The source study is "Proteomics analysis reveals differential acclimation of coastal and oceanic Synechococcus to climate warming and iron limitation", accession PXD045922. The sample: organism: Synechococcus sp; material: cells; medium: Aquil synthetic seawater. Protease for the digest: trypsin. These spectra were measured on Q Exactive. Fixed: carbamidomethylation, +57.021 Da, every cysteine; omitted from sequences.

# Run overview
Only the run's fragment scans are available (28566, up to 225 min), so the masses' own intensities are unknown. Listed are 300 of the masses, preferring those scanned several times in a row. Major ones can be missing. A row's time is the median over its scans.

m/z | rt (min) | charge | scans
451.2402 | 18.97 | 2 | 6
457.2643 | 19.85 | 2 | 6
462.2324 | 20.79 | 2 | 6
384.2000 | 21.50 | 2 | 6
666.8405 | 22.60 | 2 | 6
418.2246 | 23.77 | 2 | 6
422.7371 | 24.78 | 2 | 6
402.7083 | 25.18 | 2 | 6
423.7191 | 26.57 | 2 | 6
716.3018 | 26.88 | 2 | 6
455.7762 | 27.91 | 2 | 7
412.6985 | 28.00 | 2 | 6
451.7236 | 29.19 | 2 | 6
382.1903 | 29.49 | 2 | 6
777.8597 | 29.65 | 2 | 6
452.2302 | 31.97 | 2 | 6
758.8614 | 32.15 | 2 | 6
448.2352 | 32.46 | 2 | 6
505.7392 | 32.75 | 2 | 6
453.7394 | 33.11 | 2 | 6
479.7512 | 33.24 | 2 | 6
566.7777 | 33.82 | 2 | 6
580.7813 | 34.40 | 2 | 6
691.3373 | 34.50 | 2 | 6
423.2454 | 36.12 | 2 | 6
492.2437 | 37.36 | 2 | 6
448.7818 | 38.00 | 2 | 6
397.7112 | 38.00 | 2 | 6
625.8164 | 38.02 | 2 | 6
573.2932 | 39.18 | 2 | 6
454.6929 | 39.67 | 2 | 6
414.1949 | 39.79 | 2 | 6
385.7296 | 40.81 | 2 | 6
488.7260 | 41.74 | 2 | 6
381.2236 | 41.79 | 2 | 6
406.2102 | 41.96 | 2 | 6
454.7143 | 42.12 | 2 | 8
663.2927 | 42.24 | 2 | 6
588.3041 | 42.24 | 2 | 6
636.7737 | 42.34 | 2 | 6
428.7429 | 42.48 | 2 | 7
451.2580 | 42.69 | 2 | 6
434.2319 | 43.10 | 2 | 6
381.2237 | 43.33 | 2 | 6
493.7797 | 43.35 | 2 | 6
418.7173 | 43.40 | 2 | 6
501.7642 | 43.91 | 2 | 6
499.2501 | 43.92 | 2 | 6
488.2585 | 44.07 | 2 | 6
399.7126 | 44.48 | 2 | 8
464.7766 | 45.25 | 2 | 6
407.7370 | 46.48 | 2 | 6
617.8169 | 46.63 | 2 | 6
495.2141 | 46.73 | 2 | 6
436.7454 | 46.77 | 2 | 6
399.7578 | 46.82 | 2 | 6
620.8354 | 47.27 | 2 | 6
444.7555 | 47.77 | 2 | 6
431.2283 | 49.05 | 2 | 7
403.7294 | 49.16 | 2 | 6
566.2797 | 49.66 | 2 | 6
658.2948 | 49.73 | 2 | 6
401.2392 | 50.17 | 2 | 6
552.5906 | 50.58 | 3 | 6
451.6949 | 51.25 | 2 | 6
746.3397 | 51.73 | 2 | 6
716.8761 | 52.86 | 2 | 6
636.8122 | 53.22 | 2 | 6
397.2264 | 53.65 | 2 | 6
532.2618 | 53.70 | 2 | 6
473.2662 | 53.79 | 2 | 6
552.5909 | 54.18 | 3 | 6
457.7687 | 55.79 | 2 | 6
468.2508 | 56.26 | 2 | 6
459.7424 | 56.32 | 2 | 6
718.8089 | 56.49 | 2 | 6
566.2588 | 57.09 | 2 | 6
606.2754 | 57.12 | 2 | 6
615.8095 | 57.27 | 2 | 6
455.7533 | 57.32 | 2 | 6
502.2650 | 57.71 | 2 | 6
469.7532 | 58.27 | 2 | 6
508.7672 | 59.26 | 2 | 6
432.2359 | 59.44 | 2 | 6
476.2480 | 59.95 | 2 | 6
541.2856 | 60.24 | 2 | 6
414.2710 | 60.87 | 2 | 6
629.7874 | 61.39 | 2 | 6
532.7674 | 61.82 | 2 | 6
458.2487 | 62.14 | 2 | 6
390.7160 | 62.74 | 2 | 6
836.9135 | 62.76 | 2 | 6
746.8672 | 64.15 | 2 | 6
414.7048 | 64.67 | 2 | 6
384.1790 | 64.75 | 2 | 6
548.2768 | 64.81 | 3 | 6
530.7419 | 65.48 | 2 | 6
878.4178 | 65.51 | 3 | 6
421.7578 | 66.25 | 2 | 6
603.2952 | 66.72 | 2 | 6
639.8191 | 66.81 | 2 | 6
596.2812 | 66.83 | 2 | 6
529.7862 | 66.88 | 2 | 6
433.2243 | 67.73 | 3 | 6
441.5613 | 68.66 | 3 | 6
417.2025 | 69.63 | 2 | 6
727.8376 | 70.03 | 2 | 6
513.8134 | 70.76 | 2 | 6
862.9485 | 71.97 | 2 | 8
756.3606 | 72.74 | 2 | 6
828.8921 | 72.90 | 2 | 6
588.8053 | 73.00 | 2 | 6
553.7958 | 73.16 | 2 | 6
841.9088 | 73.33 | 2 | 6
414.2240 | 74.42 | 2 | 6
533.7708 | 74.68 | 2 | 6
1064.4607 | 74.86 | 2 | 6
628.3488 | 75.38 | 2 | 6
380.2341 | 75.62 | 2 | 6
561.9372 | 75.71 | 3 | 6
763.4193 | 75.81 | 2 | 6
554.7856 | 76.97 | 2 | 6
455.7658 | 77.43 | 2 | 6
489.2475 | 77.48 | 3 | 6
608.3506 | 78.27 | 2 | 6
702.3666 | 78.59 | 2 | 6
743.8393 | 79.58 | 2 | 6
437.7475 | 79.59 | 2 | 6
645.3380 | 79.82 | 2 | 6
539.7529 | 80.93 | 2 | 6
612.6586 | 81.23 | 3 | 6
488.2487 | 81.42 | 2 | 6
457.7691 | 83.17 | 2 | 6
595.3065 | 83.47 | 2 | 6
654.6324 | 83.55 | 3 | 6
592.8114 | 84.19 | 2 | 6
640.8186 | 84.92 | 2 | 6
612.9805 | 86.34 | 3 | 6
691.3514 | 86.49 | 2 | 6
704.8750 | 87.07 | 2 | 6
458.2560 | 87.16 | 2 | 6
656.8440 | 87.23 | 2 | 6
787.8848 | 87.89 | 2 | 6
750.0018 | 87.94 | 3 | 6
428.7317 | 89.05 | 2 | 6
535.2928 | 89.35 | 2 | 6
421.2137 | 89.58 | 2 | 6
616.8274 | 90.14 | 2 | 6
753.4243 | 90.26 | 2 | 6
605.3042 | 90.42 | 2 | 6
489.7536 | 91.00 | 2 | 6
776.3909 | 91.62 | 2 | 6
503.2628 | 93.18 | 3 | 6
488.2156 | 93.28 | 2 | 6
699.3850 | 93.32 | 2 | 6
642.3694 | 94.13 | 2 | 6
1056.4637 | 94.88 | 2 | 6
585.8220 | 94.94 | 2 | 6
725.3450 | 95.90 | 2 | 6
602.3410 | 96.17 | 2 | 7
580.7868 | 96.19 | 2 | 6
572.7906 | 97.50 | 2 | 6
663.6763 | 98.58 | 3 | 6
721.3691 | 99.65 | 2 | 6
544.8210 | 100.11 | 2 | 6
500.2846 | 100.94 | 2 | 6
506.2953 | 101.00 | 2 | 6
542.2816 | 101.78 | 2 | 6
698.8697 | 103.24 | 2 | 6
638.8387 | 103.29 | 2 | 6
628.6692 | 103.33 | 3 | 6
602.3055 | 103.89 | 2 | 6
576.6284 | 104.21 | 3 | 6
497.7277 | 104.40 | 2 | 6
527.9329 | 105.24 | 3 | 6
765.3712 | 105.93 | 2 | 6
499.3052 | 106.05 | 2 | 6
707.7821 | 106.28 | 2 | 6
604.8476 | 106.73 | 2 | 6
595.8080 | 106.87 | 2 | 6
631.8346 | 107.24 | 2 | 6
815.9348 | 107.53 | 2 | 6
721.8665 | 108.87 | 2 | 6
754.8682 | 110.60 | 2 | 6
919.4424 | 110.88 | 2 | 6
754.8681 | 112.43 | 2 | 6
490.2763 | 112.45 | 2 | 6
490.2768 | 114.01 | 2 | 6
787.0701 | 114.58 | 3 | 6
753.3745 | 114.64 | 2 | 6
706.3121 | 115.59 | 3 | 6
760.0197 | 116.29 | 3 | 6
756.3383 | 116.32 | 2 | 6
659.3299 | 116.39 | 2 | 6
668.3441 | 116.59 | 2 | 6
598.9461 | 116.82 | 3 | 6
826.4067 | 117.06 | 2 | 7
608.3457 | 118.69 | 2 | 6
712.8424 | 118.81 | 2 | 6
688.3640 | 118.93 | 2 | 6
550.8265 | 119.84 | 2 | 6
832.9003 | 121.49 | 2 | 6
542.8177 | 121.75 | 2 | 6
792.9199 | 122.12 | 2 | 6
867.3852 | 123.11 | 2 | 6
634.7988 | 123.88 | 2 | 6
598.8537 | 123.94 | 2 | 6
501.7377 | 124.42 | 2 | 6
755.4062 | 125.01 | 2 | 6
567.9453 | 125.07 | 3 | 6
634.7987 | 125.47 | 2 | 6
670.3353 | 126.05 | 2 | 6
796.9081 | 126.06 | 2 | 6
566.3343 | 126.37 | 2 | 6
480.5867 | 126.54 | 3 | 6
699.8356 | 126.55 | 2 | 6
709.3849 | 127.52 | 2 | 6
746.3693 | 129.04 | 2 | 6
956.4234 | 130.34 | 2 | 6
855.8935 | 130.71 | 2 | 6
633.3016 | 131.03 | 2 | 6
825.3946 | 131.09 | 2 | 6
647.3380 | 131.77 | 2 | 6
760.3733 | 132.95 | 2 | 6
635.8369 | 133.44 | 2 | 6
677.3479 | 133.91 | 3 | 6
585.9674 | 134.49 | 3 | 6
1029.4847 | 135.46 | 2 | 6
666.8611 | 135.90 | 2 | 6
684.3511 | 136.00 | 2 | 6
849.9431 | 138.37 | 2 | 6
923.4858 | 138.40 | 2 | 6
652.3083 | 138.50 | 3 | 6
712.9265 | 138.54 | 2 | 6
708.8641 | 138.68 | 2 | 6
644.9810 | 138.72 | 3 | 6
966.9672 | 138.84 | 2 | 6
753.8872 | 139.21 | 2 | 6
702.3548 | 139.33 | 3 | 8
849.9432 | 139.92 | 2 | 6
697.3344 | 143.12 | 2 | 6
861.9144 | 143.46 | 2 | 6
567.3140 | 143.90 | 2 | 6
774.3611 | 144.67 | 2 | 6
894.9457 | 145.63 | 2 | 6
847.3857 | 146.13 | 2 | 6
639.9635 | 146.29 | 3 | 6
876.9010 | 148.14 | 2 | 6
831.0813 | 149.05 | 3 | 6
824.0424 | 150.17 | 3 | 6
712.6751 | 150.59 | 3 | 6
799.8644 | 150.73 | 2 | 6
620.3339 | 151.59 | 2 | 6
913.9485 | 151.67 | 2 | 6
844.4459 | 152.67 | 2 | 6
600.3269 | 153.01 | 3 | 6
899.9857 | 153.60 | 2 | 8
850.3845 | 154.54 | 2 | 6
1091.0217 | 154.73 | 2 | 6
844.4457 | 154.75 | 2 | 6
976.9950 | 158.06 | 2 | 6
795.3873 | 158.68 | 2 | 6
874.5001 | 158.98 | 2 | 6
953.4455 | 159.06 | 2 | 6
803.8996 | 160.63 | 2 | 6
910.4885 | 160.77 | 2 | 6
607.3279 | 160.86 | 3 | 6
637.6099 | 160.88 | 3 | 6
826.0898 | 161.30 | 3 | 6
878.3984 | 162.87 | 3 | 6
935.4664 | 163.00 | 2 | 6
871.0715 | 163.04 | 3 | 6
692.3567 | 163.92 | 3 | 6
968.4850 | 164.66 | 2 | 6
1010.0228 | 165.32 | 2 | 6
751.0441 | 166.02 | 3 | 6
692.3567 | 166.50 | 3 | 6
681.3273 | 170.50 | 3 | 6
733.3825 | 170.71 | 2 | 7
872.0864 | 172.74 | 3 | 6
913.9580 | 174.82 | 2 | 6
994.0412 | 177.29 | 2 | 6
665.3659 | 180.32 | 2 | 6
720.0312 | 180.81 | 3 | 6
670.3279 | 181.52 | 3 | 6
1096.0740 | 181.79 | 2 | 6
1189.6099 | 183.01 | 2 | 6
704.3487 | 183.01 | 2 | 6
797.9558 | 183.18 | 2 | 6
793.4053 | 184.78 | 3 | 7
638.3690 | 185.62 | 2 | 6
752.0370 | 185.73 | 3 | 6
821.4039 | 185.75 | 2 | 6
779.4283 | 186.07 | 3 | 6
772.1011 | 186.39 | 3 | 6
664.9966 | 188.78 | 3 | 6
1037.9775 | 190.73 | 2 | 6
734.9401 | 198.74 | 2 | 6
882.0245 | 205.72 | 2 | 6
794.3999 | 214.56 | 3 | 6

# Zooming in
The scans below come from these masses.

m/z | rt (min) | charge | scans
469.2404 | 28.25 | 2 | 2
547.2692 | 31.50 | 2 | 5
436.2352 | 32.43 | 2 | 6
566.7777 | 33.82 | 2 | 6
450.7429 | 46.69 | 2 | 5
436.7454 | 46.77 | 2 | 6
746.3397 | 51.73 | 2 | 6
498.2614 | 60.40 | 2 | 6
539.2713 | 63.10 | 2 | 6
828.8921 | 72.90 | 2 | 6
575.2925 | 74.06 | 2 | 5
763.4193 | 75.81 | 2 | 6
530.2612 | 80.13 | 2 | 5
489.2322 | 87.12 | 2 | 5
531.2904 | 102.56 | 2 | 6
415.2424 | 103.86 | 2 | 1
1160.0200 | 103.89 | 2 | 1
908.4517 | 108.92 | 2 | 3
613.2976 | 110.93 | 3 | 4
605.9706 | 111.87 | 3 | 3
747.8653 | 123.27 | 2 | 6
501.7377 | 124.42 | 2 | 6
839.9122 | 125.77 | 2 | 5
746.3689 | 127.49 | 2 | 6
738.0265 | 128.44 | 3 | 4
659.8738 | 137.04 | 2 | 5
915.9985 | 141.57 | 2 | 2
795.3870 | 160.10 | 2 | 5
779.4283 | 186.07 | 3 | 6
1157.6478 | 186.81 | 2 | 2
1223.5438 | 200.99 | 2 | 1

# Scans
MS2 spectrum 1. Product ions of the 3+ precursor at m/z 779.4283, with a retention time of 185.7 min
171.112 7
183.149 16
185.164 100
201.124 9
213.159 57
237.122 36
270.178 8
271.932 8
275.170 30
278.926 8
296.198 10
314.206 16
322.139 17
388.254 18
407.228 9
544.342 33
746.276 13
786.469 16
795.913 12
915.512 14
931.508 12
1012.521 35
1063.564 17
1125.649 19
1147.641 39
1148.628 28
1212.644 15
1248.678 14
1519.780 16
Proposed sequence: unassigned

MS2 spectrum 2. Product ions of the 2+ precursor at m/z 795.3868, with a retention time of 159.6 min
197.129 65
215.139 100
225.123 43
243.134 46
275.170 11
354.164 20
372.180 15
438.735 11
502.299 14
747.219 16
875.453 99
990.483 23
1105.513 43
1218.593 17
Proposed sequence: EIELDDPFENLGAK
Match confidence: confident
Matched peaks:
* 275.170 = y3
* 502.299 = y5
* 875.453 = y8
* 990.483 = y9
* 1105.513 = y10
* 1218.593 = y11
* 243.134 = b2
* 372.180 = b3
* 225.123 = b2-H2O
* 354.164 = b3-H2O
* 215.139 = a2

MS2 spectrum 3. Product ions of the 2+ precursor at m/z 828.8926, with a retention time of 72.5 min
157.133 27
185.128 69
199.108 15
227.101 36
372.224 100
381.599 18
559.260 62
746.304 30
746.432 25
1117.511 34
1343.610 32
Proposed sequence: ALEPEPGDM[Oxidation]LTDPQK
Match confidence: fairly confident
Other contenders: ALEPEP[Oxidation]GDMLTDPQK - doubtful
The fragments leave the site open.
Matched peaks for the first candidate:
* 372.224 = y3
* 1117.511 = y10
* 559.260 = y10^2
* 1343.610 = y12
* 185.128 = b2
* 157.133 = a2
* 199.108 = EP-CO internal
* 227.101 = EP internal

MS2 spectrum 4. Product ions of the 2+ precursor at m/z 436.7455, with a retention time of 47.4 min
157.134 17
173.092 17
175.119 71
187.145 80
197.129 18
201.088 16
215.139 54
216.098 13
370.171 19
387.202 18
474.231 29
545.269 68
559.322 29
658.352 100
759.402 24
Proposed sequence: ITLASPDR
Match confidence: confident
Matched peaks:
* 175.119 = y1
* 387.202 = y3
* 474.231 = y4
* 545.269 = y5
* 658.352 = y6
* 759.402 = y7
* 215.139 = b2
* 370.171 = y3-NH3
* 197.129 = b2-H2O
* 187.145 = a2

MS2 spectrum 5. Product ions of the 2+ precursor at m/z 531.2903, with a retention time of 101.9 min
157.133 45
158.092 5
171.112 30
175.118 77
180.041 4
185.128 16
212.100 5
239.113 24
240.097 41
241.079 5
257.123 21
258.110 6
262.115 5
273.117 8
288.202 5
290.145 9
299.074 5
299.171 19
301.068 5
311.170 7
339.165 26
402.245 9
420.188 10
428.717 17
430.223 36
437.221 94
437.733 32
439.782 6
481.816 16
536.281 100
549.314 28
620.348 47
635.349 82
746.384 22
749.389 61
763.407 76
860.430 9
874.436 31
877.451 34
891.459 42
Proposed sequence: GIQQVVFDR
Match confidence: confident
Matched peaks:
* 175.118 = y1
* 290.145 = y2
* 536.281 = y4
* 635.349 = y5
* 763.407 = y6
* 891.459 = y7
* 171.112 = b2
* 299.171 = b3
* 158.092 = y1-NH3
* 273.117 = y2-NH3
* 420.188 = y3-NH3
* 746.384 = y6-NH3
* 874.436 = y7-NH3
* 257.123 = QQ internal

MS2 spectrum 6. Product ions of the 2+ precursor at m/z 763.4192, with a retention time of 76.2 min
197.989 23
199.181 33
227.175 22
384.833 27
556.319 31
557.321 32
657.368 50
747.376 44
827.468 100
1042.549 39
Proposed sequence: LIEQNTGLTPQGVR
Match confidence: fairly confident
Matched peaks:
* 556.319 = y5
* 657.368 = y6
* 827.468 = y8
* 1042.549 = y10
* 227.175 = b2
* 199.181 = a2

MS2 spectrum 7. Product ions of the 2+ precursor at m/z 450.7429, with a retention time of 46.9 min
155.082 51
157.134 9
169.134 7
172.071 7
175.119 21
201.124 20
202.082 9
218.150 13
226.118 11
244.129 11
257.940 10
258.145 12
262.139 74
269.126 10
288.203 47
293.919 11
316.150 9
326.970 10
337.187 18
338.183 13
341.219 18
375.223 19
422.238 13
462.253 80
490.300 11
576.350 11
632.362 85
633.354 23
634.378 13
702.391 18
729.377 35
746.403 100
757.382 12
Proposed sequence: GPNGLSLDK
Match confidence: confident
Matched peaks:
* 262.139 = y2
* 375.223 = y3
* 462.253 = y4
* 632.362 = y6
* 746.403 = y7
* 422.238 = y8^2
* 155.082 = b2
* 269.126 = b3
* 244.129 = y2-H2O
* 729.377 = y7-NH3
* 172.071 = NG internal
* 201.124 = LS internal
* 258.145 = GLS internal
* 316.150 = SLD internal

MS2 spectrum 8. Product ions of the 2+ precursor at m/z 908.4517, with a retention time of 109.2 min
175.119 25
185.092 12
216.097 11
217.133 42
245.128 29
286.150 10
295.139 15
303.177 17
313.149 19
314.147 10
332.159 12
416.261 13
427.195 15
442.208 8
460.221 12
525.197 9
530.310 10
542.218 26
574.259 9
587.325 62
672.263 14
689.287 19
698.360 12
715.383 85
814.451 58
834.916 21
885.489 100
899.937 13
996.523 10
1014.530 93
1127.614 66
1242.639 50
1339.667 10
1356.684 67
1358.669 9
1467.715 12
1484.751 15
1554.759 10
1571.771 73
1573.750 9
Proposed sequence: FPSQNDLEAVQGNIQR
Match confidence: confident
Matched peaks:
* 175.119 = y1
* 303.177 = y2
* 416.261 = y3
* 587.325 = y5
* 715.383 = y6
* 814.451 = y7
* 885.489 = y8
* 1014.530 = y9
* 1127.614 = y10
* 1242.639 = y11
* 1356.684 = y12
* 1484.751 = y13
* 1571.771 = y14
* 834.916 = y15^2
* 245.128 = b2
* 332.159 = b3
* 460.221 = b4
* 574.259 = b5
* 689.287 = b6
* 286.150 = y2-NH3
* 698.360 = y6-NH3
* 996.523 = y9-H2O
* 1339.667 = y12-NH3
* 1467.715 = y13-NH3
* 1554.759 = y14-NH3
* 314.147 = b3-H2O
* 442.208 = b4-H2O
* 672.263 = b6-NH3
* 217.133 = a2
* 899.937 = precursor-NH3^2
* 185.092 = PS internal
* 216.097 = SQ internal
* 295.139 = PSQ-H2O internal
* 313.149 = PSQ internal
* 427.195 = PSQN internal
* 542.218 = PSQND internal

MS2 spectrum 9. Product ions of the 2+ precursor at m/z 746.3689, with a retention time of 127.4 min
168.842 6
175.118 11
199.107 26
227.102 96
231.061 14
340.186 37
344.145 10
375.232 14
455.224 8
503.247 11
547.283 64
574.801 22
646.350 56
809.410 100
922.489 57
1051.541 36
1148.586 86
Proposed sequence: DDLPEIYVGDTVR
Match confidence: confident
Matched peaks:
* 175.118 = y1
* 375.232 = y3
* 547.283 = y5
* 646.350 = y6
* 809.410 = y7
* 922.489 = y8
* 1051.541 = y9
* 1148.586 = y10
* 574.801 = y10^2
* 231.061 = b2
* 344.145 = b3
* 199.107 = PE-CO internal
* 227.102 = PE internal
* 340.186 = LPE internal
* 503.247 = PEIY internal

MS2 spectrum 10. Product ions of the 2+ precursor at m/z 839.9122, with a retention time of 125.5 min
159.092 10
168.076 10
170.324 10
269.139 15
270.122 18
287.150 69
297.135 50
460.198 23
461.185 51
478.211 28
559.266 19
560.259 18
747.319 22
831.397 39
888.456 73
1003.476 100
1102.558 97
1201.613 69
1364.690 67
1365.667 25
Proposed sequence: QWYVVDAENQTLGR
Match confidence: fairly confident
Matched peaks:
* 888.456 = y8
* 1003.476 = y9
* 1102.558 = y10
* 1201.613 = y11
* 1364.690 = y12
* 478.211 = b3
* 297.135 = b2-H2O
* 460.198 = b3-H2O
* 461.185 = b3-NH3
* 559.266 = b4-H2O
* 560.259 = b4-NH3
* 287.150 = a2
* 831.397 = precursor-NH3^2
* 159.092 = immonium W

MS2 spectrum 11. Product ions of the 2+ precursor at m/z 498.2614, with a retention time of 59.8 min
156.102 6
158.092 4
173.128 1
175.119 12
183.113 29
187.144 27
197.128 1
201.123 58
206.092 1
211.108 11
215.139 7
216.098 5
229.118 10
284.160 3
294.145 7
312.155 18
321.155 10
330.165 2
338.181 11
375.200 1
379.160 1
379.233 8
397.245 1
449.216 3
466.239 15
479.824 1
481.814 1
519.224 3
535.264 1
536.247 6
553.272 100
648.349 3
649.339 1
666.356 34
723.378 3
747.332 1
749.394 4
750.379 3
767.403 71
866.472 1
Proposed sequence: EISLSQYR
Match confidence: confident
Matched peaks:
* 175.119 = y1
* 338.181 = y2
* 466.239 = y3
* 553.272 = y4
* 666.356 = y5
* 866.472 = y7
* 330.165 = b3
* 158.092 = y1-NH3
* 321.155 = y2-NH3
* 449.216 = y3-NH3
* 535.264 = y4-H2O
* 536.247 = y4-NH3
* 648.349 = y5-H2O
* 312.155 = b3-H2O
* 215.139 = a2
* 173.128 = IS-CO internal
* 183.113 = IS-H2O internal
* 201.123 = IS internal
* 216.098 = SQ internal
* 379.160 = SQY internal

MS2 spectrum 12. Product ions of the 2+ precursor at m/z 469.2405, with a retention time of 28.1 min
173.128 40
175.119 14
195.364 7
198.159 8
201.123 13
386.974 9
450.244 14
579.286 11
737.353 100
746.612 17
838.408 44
Proposed sequence: VTGTEQFR
Match confidence: confident
Matched peaks:
* 175.119 = y1
* 450.244 = y3
* 579.286 = y4
* 737.353 = y6
* 838.408 = y7
* 201.123 = b2
* 173.128 = a2

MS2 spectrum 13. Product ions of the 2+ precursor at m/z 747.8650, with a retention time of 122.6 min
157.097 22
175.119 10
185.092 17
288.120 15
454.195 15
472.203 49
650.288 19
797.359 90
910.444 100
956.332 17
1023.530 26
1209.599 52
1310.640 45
Proposed sequence: SPTGEIIFGGETMR
Match confidence: confident
Matched peaks:
* 175.119 = y1
* 650.288 = y6
* 797.359 = y7
* 910.444 = y8
* 1023.530 = y9
* 1209.599 = y11
* 1310.640 = y12
* 185.092 = b2
* 472.203 = b5
* 454.195 = b5-H2O
* 157.097 = a2
* 288.120 = TGE internal

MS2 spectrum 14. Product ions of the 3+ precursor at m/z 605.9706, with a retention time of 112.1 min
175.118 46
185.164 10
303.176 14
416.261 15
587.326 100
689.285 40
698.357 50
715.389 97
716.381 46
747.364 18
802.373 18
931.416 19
The same neutral mass as scan 8, in a different charge state, but 3 min later. The peaks in common include that scan's b6, y1, y2, y3, y5 and y6.
Proposed sequence: FPSQNDLEAVQGNIQR
Match confidence: confident
Matched peaks:
* 175.118 = y1
* 303.176 = y2
* 416.261 = y3
* 587.326 = y5
* 715.389 = y6
* 689.285 = b6
* 802.373 = b7
* 931.416 = b8
* 698.357 = y6-NH3

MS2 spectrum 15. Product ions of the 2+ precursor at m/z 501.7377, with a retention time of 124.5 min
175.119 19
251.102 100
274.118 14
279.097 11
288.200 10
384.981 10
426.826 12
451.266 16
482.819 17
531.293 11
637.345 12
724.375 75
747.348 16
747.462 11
Proposed sequence: DYSWYLR
Match confidence: confident
Matched peaks:
* 175.119 = y1
* 288.200 = y2
* 451.266 = y3
* 637.345 = y4
* 724.375 = y5
* 279.097 = b2
* 251.102 = a2
* 274.118 = SW internal

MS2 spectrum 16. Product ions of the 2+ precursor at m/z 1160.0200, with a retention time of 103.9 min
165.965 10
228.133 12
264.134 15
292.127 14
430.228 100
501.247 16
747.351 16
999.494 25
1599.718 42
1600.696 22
Proposed sequence: QYVQSNPDEVCPANWTPGEK
Match confidence: tentative
Matched peaks:
* 430.228 = y4
* 999.494 = y9
* 1599.718 = y14
* 292.127 = b2
* 501.247 = b4-H2O
* 264.134 = a2
* 228.133 = VQ internal

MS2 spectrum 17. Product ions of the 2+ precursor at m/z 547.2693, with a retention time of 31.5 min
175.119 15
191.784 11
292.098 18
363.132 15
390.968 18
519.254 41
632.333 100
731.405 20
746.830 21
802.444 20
Proposed sequence: GSM[Oxidation]AVLAASDR
Match confidence: confident
Matched peaks:
* 175.119 = y1
* 519.254 = y5
* 632.333 = y6
* 731.405 = y7
* 802.444 = y8
* 292.098 = b3
* 363.132 = b4

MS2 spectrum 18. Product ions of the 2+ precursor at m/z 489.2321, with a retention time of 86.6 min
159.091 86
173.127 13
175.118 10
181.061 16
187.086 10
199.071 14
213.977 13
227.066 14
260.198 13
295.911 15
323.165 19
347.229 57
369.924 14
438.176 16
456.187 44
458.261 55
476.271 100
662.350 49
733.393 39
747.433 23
Proposed sequence: not identified

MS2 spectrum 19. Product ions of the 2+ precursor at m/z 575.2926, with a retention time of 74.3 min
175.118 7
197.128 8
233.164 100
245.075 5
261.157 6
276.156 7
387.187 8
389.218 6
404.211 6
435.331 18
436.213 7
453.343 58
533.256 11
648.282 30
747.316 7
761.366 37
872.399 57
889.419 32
Proposed sequence: FIQLDEQEK
Match confidence: confident
Matched peaks:
* 276.156 = y2
* 404.211 = y3
* 533.256 = y4
* 648.282 = y5
* 761.366 = y6
* 889.419 = y7
* 261.157 = b2
* 389.218 = b3
* 387.187 = y3-NH3
* 872.399 = y7-NH3
* 436.213 = y7-H2O^2
* 233.164 = a2
* 245.075 = DE internal

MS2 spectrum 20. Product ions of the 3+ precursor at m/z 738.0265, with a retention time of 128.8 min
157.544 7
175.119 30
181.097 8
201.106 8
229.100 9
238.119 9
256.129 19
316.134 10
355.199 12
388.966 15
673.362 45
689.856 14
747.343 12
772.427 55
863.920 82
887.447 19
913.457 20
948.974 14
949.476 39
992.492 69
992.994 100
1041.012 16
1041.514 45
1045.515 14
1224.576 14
Proposed sequence: unknown

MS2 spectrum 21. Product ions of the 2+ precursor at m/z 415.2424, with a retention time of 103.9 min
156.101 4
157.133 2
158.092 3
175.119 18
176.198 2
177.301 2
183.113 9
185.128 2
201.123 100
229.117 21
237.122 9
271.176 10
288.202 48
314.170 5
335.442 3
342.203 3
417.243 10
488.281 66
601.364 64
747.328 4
Proposed sequence: DLIAEIR
Match confidence: confident
Matched peaks:
* 175.119 = y1
* 288.202 = y2
* 417.243 = y3
* 488.281 = y4
* 601.364 = y5
* 229.117 = b2
* 342.203 = b3
* 158.092 = y1-NH3
* 271.176 = y2-NH3
* 201.123 = a2
* 157.133 = IA-CO internal
* 185.128 = IA internal
* 314.170 = IAE internal

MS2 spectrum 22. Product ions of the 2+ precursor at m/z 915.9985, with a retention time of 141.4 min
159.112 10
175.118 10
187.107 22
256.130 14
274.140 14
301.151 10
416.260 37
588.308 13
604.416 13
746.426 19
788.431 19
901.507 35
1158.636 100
Proposed sequence: SVSVSNVGTVLTVGDGIAR
Match confidence: fairly confident
Matched peaks:
* 175.118 = y1
* 416.260 = y4
* 588.308 = y6
* 788.431 = y8
* 901.507 = y9
* 1158.636 = y12
* 187.107 = b2
* 274.140 = b3
* 256.130 = b3-H2O
* 159.112 = a2
* 301.151 = VSN internal

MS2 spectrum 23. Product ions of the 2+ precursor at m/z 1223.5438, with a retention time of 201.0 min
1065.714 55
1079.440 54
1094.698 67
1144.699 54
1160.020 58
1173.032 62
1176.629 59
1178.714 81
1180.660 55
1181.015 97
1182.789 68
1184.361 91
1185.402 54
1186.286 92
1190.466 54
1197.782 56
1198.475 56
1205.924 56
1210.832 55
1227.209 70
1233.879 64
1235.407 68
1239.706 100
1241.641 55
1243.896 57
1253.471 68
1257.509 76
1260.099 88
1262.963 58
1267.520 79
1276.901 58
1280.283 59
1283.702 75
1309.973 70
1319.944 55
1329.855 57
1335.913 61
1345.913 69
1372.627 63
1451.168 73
Proposed sequence: no reliable match

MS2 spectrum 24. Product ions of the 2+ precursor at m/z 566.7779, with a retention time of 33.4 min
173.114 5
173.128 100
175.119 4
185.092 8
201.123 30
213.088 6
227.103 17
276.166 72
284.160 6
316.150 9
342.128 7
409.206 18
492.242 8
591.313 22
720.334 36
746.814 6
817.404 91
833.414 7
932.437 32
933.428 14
Proposed sequence: TVDPEVTDTR
Match confidence: confident
Matched peaks:
* 175.119 = y1
* 276.166 = y2
* 492.242 = y4
* 591.313 = y5
* 817.404 = y7
* 409.206 = y7^2
* 932.437 = y8
* 201.123 = b2
* 316.150 = b3
* 173.128 = a2
* 185.092 = DP-CO internal
* 213.088 = DP internal
* 227.103 = PE internal
* 342.128 = DPE internal

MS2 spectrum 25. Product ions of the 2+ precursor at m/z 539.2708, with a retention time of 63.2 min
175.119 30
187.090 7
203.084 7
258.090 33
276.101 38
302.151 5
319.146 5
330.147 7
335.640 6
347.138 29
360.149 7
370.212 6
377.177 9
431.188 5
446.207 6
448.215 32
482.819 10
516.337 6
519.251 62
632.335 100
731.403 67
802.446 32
Relative to scan 17, the neutral mass is about 16.00 Da lighter. The peaks in common include scan 17's y1, y5, y6, y7 and y8. Moved by the same mass: that scan's b3 to 276.101, b4 to 347.138.
Proposed sequence: GSMAVLAASDR
Match confidence: confident
Matched peaks:
* 175.119 = y1
* 377.177 = y3
* 448.215 = y4
* 519.251 = y5
* 632.335 = y6
* 731.403 = y7
* 802.446 = y8
* 276.101 = b3
* 347.138 = b4
* 446.207 = b5
* 360.149 = y3-NH3
* 431.188 = y4-NH3
* 258.090 = b3-H2O
* 319.146 = a4
* 203.084 = MA internal
* 302.151 = MAV internal

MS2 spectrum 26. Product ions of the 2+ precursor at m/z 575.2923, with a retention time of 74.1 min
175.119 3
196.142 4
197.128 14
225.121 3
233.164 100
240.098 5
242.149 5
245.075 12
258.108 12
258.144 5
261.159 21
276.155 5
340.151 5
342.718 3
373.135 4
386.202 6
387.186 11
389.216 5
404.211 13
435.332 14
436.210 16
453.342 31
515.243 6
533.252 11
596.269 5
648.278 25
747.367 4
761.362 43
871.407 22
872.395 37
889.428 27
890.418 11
The same precursor as scan 19 and at about the same time. Recurring here: that scan's b2, b3, y2, y3, y4, y5, y6 and y7.
Proposed sequence: FIQLDEQEK
Match confidence: confident
Matched peaks:
* 276.155 = y2
* 404.211 = y3
* 533.252 = y4
* 648.278 = y5
* 761.362 = y6
* 889.428 = y7
* 261.159 = b2
* 389.216 = b3
* 258.144 = y2-H2O
* 386.202 = y3-H2O
* 387.186 = y3-NH3
* 515.243 = y4-H2O
* 871.407 = y7-H2O
* 872.395 = y7-NH3
* 436.210 = y7-H2O^2
* 233.164 = a2
* 240.098 = EQ-H2O internal
* 242.149 = IQ internal
* 245.075 = DE internal
* 258.108 = EQ internal
* 373.135 = DEQ internal

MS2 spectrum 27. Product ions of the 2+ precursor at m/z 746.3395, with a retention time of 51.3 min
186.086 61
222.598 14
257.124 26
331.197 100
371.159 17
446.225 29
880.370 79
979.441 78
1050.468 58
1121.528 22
Proposed sequence: ANANAAVSSMEDPSK
Match confidence: confident
Matched peaks:
* 331.197 = y3
* 446.225 = y4
* 880.370 = y8
* 979.441 = y9
* 1050.468 = y10
* 1121.528 = y11
* 186.086 = b2
* 257.124 = b3

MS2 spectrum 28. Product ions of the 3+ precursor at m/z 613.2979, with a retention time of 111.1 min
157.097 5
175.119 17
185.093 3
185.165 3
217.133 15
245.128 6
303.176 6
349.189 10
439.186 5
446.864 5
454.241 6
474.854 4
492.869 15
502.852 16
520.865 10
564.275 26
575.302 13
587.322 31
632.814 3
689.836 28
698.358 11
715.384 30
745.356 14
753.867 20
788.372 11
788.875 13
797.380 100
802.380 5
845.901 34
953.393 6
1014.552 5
Relative to scan 14, the neutral mass is about 21.98 Da heavier. The peaks in common include that scan's b7, y1, y2, y5 and y6. Shifted by that mass: scan 14's b8 to 953.393.
Proposed sequence: FPSQNDLEAVQGNIQR and a sodium ion in place of a proton (+21.982 Da), position not fixed by the fragments
Match confidence: fairly confident
Matched peaks:
* 175.119 = y1
* 303.176 = y2
* 587.322 = y5
* 715.384 = y6
* 575.302 = y10^2
* 632.814 = y11^2
* 689.836 = y12^2
* 753.867 = y13^2
* 797.380 = y14^2
* 845.901 = y15^2
* 564.275 = y15^3
* 245.128 = b2
* 802.380 = b7
* 953.393 = b8
* 698.358 = y6-NH3
* 745.356 = y13-NH3^2
* 788.372 = y14-H2O^2
* 788.875 = y14-NH3^2
* 217.133 = a2
* 157.097 = PS-CO internal
* 185.093 = PS internal

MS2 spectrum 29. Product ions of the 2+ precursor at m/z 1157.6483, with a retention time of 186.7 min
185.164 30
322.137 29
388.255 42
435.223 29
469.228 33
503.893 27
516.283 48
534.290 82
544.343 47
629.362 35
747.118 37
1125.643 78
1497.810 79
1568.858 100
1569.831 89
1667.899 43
Proposed sequence: LVTYGIVAGDVTPIEEIGVIGAK
Match confidence: fairly confident
Matched peaks:
* 388.255 = y4
* 544.343 = y6
* 1125.643 = y11
* 1497.810 = y15
* 1568.858 = y16
* 1667.899 = y17
* 534.290 = b5
* 516.283 = b5-H2O
* 629.362 = b6-H2O
* 185.164 = a2
* 322.137 = TYG internal
* 435.223 = TYGI internal
* 469.228 = PIEE internal

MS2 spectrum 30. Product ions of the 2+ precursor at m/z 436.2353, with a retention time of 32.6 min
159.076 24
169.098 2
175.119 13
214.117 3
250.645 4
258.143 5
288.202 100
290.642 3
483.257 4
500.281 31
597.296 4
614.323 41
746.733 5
Proposed sequence: TGVNPDIR
Match confidence: confident
Matched peaks:
* 175.119 = y1
* 288.202 = y2
* 500.281 = y4
* 250.645 = y4^2
* 614.323 = y5
* 159.076 = b2
* 258.143 = b3
* 483.257 = y4-NH3
* 597.296 = y5-NH3
* 214.117 = VN internal

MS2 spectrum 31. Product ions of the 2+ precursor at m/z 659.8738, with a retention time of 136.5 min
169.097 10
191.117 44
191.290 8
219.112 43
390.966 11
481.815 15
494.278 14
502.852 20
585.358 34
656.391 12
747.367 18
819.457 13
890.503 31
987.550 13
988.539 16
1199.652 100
Proposed sequence: AFLPAYAPIVEK
Match confidence: confident
Matched peaks:
* 585.358 = y5
* 656.391 = y6
* 819.457 = y7
* 890.503 = y8
* 987.550 = y9
* 494.278 = y9^2
* 219.112 = b2
* 191.117 = a2
* 169.097 = PA internal

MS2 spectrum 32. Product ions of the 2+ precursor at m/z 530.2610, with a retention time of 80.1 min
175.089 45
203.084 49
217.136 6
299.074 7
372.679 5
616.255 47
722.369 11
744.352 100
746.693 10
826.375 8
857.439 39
Proposed sequence: AMLPVYESK + a sodium ion in place of a proton (+21.982 Da) (site open)
Match confidence: tentative
Matched peaks:
* 744.352 = y6
* 372.679 = y6^2
* 857.439 = y7
* 203.084 = b2
* 826.375 = b7
* 175.089 = a2

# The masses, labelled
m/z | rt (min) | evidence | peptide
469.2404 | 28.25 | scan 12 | VTGTEQFR
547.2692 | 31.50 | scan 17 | GSM[Oxidation]AVLAASDR
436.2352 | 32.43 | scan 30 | TGVNPDIR
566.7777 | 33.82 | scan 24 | TVDPEVTDTR
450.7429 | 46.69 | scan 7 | GPNGLSLDK
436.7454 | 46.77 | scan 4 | ITLASPDR
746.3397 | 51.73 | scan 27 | ANANAAVSSMEDPSK
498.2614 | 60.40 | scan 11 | EISLSQYR
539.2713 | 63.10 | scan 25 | GSMAVLAASDR
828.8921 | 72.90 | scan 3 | ALEPEPGDM[Oxidation]LTDPQK (site uncertain)
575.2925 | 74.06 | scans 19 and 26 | FIQLDEQEK
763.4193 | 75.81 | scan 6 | LIEQNTGLTPQGVR
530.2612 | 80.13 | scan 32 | AMLPVYESK plus a sodium ion in place of a proton (+21.982 Da), site not determined (only a guess)
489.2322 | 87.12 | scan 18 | not assigned
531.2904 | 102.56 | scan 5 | GIQQVVFDR
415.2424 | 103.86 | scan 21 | DLIAEIR
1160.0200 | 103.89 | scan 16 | QYVQSNPDEVCPANWTPGEK (uncertain)
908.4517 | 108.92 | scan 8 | FPSQNDLEAVQGNIQR
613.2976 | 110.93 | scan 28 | FPSQNDLEAVQGNIQR, carrying a sodium ion in place of a proton (+21.982 Da) at an undetermined site
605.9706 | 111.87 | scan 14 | FPSQNDLEAVQGNIQR
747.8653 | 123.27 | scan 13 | SPTGEIIFGGETMR
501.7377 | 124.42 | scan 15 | DYSWYLR
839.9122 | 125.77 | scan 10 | QWYVVDAENQTLGR
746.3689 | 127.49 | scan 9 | DDLPEIYVGDTVR
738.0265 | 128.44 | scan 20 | not assigned
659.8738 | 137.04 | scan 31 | AFLPAYAPIVEK
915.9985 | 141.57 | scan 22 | SVSVSNVGTVLTVGDGIAR
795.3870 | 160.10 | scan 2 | EIELDDPFENLGAK
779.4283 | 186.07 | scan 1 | not assigned
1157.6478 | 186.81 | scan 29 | LVTYGIVAGDVTPIEEIGVIGAK
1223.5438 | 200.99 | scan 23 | not assigned